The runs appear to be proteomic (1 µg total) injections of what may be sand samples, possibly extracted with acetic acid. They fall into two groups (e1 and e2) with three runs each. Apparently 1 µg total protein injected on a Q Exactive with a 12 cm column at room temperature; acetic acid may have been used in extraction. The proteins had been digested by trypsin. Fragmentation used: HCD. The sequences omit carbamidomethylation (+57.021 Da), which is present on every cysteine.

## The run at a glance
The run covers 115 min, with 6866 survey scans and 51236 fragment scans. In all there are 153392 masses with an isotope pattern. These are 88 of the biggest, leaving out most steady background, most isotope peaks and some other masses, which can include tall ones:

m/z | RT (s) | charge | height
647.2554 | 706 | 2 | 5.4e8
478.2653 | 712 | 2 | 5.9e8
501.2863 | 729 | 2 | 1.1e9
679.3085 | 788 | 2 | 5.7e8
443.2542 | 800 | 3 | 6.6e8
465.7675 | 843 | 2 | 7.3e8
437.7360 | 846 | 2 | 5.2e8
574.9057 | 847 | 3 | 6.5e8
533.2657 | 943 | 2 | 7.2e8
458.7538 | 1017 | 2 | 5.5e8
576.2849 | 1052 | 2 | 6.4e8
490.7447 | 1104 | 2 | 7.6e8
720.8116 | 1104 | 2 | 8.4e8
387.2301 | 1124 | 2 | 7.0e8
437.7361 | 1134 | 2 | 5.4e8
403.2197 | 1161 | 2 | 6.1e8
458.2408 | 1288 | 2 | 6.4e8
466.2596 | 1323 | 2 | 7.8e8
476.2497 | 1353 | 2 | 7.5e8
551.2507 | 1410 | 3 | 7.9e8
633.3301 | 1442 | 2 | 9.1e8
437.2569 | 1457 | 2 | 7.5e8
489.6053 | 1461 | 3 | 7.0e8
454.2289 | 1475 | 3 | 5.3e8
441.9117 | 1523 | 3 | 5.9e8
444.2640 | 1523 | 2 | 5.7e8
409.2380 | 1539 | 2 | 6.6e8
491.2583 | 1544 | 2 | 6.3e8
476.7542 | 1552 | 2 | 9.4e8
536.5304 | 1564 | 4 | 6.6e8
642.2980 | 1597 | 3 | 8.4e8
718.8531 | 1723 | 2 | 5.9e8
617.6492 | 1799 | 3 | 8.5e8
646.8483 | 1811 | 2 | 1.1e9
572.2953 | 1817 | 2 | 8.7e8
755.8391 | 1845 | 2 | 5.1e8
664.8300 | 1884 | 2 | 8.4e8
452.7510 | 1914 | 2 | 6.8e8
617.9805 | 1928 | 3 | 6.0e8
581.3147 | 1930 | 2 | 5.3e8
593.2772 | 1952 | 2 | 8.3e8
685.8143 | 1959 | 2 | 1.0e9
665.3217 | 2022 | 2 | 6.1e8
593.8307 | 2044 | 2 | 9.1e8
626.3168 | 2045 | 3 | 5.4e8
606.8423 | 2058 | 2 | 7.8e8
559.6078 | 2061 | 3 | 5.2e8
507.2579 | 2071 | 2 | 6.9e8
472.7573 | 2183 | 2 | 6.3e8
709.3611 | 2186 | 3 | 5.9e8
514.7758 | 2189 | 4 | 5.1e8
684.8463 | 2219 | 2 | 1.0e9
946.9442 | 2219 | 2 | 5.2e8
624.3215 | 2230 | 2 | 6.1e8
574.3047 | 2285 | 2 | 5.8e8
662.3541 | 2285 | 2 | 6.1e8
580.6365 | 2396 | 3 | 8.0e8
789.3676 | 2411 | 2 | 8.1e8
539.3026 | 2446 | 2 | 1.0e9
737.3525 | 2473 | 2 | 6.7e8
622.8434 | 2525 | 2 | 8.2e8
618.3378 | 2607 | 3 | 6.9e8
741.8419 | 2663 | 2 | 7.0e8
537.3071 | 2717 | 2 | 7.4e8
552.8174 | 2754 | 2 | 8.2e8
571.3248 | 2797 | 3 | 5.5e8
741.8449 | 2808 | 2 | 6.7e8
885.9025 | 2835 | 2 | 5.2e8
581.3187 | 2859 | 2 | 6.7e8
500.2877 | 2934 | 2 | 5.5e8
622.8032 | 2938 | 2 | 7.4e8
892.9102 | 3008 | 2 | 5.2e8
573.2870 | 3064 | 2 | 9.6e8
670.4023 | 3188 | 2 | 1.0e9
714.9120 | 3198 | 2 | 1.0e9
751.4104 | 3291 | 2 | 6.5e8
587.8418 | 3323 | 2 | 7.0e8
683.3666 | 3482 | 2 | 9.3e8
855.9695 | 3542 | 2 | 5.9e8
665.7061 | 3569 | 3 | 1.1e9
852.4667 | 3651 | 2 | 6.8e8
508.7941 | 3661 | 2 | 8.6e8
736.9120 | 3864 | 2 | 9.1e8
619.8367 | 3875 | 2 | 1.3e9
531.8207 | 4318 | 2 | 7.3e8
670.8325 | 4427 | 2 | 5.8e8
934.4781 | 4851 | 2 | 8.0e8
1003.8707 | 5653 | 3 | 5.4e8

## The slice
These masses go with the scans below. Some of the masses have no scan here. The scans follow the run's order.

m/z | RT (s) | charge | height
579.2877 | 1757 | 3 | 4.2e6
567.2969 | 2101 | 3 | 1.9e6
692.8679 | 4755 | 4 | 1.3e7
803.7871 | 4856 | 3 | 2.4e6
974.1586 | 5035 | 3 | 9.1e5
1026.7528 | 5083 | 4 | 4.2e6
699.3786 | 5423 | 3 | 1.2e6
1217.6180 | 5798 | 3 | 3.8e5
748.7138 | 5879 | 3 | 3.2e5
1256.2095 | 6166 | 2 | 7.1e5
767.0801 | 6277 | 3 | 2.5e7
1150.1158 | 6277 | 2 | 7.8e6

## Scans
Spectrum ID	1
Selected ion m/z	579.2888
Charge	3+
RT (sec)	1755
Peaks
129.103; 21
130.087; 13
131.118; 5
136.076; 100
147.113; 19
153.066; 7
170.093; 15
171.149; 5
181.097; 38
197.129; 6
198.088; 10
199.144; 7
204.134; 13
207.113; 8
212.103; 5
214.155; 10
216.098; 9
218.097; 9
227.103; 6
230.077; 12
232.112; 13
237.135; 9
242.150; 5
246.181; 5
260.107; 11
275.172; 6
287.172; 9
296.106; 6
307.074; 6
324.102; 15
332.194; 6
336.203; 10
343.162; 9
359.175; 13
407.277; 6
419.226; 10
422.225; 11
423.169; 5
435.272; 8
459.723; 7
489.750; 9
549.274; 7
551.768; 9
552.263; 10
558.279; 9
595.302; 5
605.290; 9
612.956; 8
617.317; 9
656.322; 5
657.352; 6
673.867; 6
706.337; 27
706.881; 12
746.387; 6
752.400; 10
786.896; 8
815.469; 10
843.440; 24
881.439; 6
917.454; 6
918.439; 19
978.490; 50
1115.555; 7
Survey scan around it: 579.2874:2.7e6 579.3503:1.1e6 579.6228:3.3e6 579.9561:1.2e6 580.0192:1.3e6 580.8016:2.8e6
Match: YCVVVHPEYSQQVK [99%]
Explained peaks: [(129.103, "y1-H2O"), (130.087, "y1-NH3"), (136.076, "Y immonium"), (147.113, "y1"), (246.181, "y2"), (296.106, "a2"), (324.102, "b2"), (336.203, "internal VVH"), (359.175, "internal CVV"), (423.169, "b3"), (435.272, "internal VVVH"), (489.750, "y8(2+)"), (549.274, "y9-H2O(2+)"), (558.279, "y9(2+)"), (657.352, "y11(2+)"), (706.881, "y12(2+)"), (752.400, "y6"), (786.896, "y13(2+)"), (881.439, "y7"), (978.490, "y8"), (1115.555, "y9")]

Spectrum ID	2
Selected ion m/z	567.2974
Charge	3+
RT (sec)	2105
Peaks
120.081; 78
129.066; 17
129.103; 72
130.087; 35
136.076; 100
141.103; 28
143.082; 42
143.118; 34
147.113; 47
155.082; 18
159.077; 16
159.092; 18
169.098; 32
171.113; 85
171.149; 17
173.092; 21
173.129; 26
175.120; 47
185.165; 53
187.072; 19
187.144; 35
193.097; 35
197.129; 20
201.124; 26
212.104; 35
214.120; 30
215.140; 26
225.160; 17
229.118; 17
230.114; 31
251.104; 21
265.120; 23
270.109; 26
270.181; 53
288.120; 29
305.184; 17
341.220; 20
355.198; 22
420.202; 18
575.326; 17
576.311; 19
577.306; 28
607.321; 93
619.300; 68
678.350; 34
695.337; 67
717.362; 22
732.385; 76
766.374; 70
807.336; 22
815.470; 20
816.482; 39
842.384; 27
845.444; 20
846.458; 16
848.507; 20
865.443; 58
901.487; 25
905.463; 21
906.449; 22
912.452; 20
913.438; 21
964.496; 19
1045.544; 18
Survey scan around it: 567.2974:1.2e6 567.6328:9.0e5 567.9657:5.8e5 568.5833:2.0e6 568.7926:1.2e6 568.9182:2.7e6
Match: GSTQIPASLQQHFSAK [90%]
Explained peaks: [(120.081, "F immonium"), (129.103, "y1-H2O"), (130.087, "y1-NH3"), (147.113, "y1"), (201.124, "y2-NH3"), (305.184, "y3"), (607.321, "y11(2+)"), (717.362, "y6"), (1045.544, "y9")]

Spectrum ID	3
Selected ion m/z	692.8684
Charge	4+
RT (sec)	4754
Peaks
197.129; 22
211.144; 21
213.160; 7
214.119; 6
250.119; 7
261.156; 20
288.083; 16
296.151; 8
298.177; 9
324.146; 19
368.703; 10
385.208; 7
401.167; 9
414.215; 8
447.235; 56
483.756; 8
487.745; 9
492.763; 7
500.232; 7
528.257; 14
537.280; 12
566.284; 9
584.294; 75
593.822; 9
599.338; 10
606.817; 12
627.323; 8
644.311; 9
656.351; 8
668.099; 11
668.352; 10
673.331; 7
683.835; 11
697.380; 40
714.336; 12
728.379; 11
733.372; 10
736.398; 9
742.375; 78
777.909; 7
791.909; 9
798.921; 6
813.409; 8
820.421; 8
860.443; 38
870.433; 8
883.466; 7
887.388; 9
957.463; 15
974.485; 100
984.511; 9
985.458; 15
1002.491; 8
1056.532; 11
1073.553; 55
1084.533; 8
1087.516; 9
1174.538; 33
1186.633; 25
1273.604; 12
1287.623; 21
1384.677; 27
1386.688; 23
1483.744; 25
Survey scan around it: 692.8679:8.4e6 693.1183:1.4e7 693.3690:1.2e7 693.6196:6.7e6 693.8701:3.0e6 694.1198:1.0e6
Match: VPLSSITHFTIDGDVLVNYIHWGGK [99%]
Explained peaks: [(197.129, "b2"), (211.144, "internal PL"), (213.160, "internal VL"), (214.119, "internal VN"), (261.156, "y3"), (288.083, "internal DGD"), (296.151, "internal HW-CO"), (298.177, "internal PLS"), (324.146, "internal HW"), (385.208, "internal PLSS"), (401.167, "internal IDGD"), (414.215, "internal YIH"), (447.235, "y4"), (487.745, "y8(2+)"), (528.257, "internal NYIH"), (537.280, "y9(2+)"), (584.294, "y5"), (593.822, "y10(2+)"), (599.338, "internal PLSSIT"), (656.351, "b12(2+)"), (668.099, "y24(4+)"), (668.352, "y24(4+)+i"), (697.380, "y6"), (733.372, "b14-H2O(2+)"), (742.375, "b14(2+)"), (791.909, "b15(2+)"), (820.421, "y22(3+)"), (860.443, "y7"), (957.463, "y8-NH3"), (974.485, "y8"), (1056.532, "y9-NH3"), (1073.553, "y9"), (1186.633, "y10"), (1483.744, "b14")]

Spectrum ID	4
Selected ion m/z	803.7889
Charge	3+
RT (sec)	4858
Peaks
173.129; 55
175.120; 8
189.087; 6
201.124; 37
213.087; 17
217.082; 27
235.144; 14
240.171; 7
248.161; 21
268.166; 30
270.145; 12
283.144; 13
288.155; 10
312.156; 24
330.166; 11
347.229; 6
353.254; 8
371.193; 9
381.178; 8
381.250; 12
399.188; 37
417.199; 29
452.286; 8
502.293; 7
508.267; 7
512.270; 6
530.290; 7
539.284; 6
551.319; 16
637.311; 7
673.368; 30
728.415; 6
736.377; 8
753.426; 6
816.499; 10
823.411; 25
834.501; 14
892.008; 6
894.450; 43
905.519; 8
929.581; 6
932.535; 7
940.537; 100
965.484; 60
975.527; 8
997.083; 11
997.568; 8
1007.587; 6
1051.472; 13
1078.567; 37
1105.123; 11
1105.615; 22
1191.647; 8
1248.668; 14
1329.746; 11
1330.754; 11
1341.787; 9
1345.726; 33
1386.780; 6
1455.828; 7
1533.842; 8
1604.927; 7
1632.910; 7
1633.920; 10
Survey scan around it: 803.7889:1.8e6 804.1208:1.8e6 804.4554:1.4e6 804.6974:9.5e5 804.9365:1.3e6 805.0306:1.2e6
Match: SISEIPDVINPLRPVLDGFVTK [99%]
Explained peaks: [(173.129, "a2"), (189.087, "internal SE-CO"), (201.124, "b2"), (213.087, "internal PD"), (217.082, "internal SE"), (248.161, "y2"), (270.145, "b3-H2O"), (288.155, "b3"), (312.156, "internal PDV"), (330.166, "internal ISE"), (347.229, "y3"), (399.188, "b4-H2O"), (417.199, "b4"), (512.270, "b5-H2O"), (530.290, "b5"), (539.284, "internal PDVIN"), (551.319, "y5"), (728.415, "y13(2+)"), (823.411, "b8-H2O"), (834.501, "y15(2+)"), (892.008, "y16(2+)"), (940.537, "y17(2+)"), (997.083, "y18(2+)"), (1105.123, "y20(2+)"), (1105.615, "y20(2+)+i"), (1341.787, "y12"), (1455.828, "y13")]
Looks chimeric with: VYPGLLAASVEWFR (2+, m/z 804.43): y1 175.120, y3 508.267, y4 637.311, y5 736.377, y7 894.450, y8 965.484, y9 1078.567, y10 1191.647, y11 1248.668, y12 1345.726

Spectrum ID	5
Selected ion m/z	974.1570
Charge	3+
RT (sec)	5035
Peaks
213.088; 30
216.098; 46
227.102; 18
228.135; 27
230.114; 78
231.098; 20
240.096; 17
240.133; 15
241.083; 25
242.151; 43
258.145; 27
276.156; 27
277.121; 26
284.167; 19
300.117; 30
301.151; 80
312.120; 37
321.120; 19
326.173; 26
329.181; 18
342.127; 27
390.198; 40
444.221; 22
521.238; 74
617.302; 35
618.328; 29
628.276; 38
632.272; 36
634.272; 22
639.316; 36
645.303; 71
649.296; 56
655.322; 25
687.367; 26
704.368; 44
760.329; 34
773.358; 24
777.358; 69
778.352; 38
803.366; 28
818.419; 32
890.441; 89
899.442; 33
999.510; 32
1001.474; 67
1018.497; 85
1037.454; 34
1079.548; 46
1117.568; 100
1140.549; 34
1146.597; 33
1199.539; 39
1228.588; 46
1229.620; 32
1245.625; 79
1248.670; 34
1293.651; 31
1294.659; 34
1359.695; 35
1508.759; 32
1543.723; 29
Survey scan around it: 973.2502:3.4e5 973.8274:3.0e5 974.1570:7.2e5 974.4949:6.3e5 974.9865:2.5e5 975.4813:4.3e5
Match: TQAMNVGTLTESLSQLQVQLQQMNEK selected as M+1 [90%] / TQAMNVGTLTESLSQ(deam)LQVQLQQMNEK [5%]
Deamidation and a 13C precursor both add about 1 Da.
Explained peaks for the leading candidate: [(213.088, "b2-NH3"), (216.098, "internal SQ"), (228.135, "internal QV"), (230.114, "b2"), (231.098, "internal TE"), (242.151, "internal QL"), (258.145, "y2-H2O"), (276.156, "y2"), (301.151, "b3"), (329.181, "internal LSQ"), (390.198, "y3"), (521.238, "y4"), (628.276, "b6-NH3"), (632.272, "y5-NH3"), (645.303, "b6"), (649.296, "y5"), (760.329, "y6-NH3"), (777.358, "y6"), (803.366, "b8"), (890.441, "y7"), (1001.474, "y8-NH3"), (1018.497, "y8"), (1117.568, "y9"), (1245.625, "y10")]

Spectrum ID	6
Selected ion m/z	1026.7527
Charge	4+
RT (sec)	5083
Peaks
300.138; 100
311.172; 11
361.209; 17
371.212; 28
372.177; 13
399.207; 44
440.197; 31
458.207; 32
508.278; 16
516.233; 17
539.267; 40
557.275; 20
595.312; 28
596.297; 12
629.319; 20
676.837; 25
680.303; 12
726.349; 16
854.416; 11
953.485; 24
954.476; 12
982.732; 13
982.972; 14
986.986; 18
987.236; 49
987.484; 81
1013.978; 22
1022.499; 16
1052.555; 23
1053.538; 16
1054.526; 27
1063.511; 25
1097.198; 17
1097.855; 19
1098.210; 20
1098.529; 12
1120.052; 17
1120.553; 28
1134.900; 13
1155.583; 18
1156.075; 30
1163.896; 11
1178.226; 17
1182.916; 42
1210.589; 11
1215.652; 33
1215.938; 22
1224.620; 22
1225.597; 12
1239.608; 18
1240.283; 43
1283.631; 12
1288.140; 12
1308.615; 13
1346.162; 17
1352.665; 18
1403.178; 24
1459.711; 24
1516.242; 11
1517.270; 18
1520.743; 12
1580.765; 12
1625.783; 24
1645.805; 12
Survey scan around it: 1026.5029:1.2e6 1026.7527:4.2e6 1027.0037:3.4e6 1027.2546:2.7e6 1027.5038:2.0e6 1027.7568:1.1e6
Match: GTPMAVGSLEEIIDDQHAIVSTNVGSEHYVNIMSFVDK selected as M+1 [99%]
Explained peaks: [(300.138, "internal PMA"), (361.209, "y3"), (372.177, "internal LEE"), (399.207, "internal PMAV"), (440.197, "b5-H2O"), (458.207, "b5"), (508.278, "y4"), (539.267, "b6-H2O"), (557.275, "b6"), (595.312, "y5"), (596.297, "b7-H2O"), (676.837, "y11(2+)"), (726.349, "y6"), (854.416, "y15-NH3(2+)"), (953.485, "y8"), (986.986, "y36(4+)"), (987.236, "y36(4+)+i"), (987.484, "y36(4+)+2i"), (1013.978, "y18(2+)"), (1052.555, "y9"), (1054.526, "y19-H2O(2+)"), (1063.511, "y19(2+)"), (1097.198, "y29(3+)"), (1120.052, "y20(2+)"), (1120.553, "y20(2+)+i"), (1134.900, "y30(3+)"), (1155.583, "y21(2+)"), (1156.075, "y21(2+)+i"), (1163.896, "y31(3+)"), (1182.916, "y32(3+)"), (1215.938, "y33(3+)"), (1239.608, "b24(2+)"), (1288.140, "y23(2+)"), (1352.665, "y11"), (1403.178, "y25(2+)"), (1459.711, "y26(2+)"), (1516.242, "y27(2+)"), (1580.765, "y28(2+)"), (1625.783, "y14")]

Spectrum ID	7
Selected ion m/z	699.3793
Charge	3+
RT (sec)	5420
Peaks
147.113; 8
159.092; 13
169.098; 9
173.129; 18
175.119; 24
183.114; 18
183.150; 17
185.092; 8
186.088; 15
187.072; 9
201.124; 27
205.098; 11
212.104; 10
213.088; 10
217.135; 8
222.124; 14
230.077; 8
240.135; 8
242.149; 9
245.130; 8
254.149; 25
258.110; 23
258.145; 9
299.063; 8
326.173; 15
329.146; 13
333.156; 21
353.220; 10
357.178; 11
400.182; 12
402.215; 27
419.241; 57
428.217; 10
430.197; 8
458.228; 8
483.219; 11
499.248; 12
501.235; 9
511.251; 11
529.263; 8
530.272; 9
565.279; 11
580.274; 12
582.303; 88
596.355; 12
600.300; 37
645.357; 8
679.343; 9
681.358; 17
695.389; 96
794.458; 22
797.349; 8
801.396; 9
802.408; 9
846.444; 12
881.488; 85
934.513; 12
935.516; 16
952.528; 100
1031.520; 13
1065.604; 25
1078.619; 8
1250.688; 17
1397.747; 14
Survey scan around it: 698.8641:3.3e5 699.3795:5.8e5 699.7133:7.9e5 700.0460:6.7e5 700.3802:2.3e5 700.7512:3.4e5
Match: VTAADAAVFGQIASVIYPFR [99%]
Explained peaks: [(173.129, "a2"), (175.119, "y1"), (183.114, "b2-H2O"), (186.088, "internal GQ"), (187.072, "internal AD"), (201.124, "b2"), (205.098, "internal FG"), (217.135, "internal PF-CO"), (240.135, "internal ASV-H2O"), (242.149, "internal QI"), (245.130, "internal PF"), (254.149, "b3-H2O"), (258.110, "internal AAD"), (258.145, "internal ASV"), (329.146, "internal AADA"), (333.156, "internal FGQ"), (357.178, "internal DAAV"), (402.215, "y3-NH3"), (419.241, "y3"), (458.228, "b5"), (511.251, "b6-H2O"), (529.263, "b6"), (565.279, "y4-NH3"), (582.303, "y4"), (600.300, "b7"), (681.358, "b8-H2O"), (695.389, "y5"), (794.458, "y6"), (846.444, "b9"), (881.488, "y7"), (934.513, "y8-H2O"), (952.528, "y8"), (1031.520, "b11"), (1065.604, "y9"), (1250.688, "y11"), (1397.747, "y12")]

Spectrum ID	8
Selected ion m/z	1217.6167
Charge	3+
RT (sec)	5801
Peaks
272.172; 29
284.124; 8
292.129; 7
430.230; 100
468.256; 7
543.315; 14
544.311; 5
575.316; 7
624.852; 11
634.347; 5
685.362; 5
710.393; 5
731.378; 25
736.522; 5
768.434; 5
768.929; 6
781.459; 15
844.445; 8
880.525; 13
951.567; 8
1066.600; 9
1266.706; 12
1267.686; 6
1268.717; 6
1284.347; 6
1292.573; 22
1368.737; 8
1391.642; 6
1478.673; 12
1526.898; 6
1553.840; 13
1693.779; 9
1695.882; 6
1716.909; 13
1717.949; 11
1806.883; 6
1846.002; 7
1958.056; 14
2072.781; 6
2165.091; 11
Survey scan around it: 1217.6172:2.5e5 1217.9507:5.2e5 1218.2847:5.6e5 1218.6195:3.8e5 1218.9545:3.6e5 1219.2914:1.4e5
Match: RVPDSLIVADTVTSVYQISQSVGCCAIGMIPDAK [99%]
Explained peaks: [(284.124, "internal PDA"), (292.129, "internal YQ"), (430.230, "y4"), (468.256, "b4"), (543.315, "y5"), (575.316, "b11-H2O(2+)"), (624.852, "b12-H2O(2+)"), (731.378, "y7"), (768.434, "b15-H2O(2+)"), (768.929, "b15-NH3(2+)"), (781.459, "b7"), (844.445, "y8"), (880.525, "b8"), (951.567, "b9"), (1066.600, "b10"), (1266.706, "b12"), (1292.573, "y12"), (1391.642, "y13"), (1478.673, "y14"), (1553.840, "b15"), (1693.779, "y16"), (1716.909, "b16"), (1806.883, "y17"), (1958.056, "b18")]

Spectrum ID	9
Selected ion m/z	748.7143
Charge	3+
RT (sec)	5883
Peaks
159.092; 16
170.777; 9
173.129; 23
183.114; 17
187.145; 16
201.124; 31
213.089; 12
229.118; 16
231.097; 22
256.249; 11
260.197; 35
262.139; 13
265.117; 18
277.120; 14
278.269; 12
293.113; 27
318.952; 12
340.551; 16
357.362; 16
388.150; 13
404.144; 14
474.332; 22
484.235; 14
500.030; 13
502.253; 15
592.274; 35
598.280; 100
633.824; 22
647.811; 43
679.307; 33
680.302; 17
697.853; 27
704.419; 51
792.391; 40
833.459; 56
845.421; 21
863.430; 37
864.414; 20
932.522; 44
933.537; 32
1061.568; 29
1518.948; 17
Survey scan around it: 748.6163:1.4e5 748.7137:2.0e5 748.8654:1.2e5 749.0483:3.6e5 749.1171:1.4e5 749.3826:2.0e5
Match: TSLAEFIEEYEVETETILK [90%]
Explained peaks: [(187.145, "y3(2+)"), (260.197, "y2"), (474.332, "y4"), (484.235, "b5-H2O"), (502.253, "b5"), (704.419, "y6"), (833.459, "y7"), (863.430, "y14-NH3(2+)"), (932.522, "y8"), (1061.568, "y9")]

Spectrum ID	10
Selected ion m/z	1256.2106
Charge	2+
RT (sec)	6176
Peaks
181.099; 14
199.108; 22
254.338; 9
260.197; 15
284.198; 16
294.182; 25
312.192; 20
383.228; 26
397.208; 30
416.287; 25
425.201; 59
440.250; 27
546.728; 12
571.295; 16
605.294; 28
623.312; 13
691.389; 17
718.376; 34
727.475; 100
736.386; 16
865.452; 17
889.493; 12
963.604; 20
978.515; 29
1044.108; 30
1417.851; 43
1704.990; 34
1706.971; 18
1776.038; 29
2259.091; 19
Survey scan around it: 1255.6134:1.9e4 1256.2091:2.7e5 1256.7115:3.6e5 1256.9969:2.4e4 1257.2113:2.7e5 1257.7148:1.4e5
Match: no confident match

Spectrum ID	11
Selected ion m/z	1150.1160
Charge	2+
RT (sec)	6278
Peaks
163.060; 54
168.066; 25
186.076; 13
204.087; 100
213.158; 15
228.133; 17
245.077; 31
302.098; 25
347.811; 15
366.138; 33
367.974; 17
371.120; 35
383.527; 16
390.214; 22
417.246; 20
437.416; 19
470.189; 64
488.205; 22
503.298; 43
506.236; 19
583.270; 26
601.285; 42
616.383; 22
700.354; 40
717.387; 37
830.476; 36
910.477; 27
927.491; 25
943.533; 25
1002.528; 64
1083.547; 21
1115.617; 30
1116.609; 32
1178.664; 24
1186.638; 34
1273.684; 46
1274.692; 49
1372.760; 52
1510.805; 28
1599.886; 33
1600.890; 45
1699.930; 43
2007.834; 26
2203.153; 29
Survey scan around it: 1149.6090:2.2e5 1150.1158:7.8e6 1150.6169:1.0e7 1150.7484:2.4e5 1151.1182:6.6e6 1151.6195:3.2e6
Match: DEGSVLVQVVSAIGEEAILGWK [99%]
Explained peaks: [(228.133, "internal VQ"), (245.077, "b2"), (302.098, "b3"), (371.120, "b4-H2O"), (390.214, "y3"), (470.189, "b5-H2O"), (488.205, "b5"), (503.298, "y4"), (583.270, "b6-H2O"), (601.285, "b6"), (616.383, "y5"), (700.354, "b7"), (927.491, "b9"), (1002.528, "y9"), (1115.617, "y10"), (1186.638, "y11"), (1273.684, "y12"), (1274.692, "y12+i"), (1372.760, "y13"), (1599.886, "y15"), (1600.890, "y15+i")]

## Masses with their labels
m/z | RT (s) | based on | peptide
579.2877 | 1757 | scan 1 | YCVVVHPEYSQQVK
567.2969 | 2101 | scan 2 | GSTQIPASLQQHFSAK
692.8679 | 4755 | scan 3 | VPLSSITHFTIDGDVLVNYIHWGGK
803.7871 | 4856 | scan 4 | SISEIPDVINPLRPVLDGFVTK
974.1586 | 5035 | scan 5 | TQAMNVGTLTESLSQLQVQLQQMNEK selected as M+1
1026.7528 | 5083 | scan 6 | GTPMAVGSLEEIIDDQHAIVSTNVGSEHYVNIMSFVDK selected as M+1
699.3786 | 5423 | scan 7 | VTAADAAVFGQIASVIYPFR
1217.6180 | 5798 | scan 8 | RVPDSLIVADTVTSVYQISQSVGCCAIGMIPDAK
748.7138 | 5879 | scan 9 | TSLAEFIEEYEVETETILK
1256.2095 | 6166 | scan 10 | unknown
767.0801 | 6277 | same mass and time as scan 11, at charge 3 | DEGSVLVQVVSAIGEEAILGWK
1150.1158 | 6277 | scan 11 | DEGSVLVQVVSAIGEEAILGWK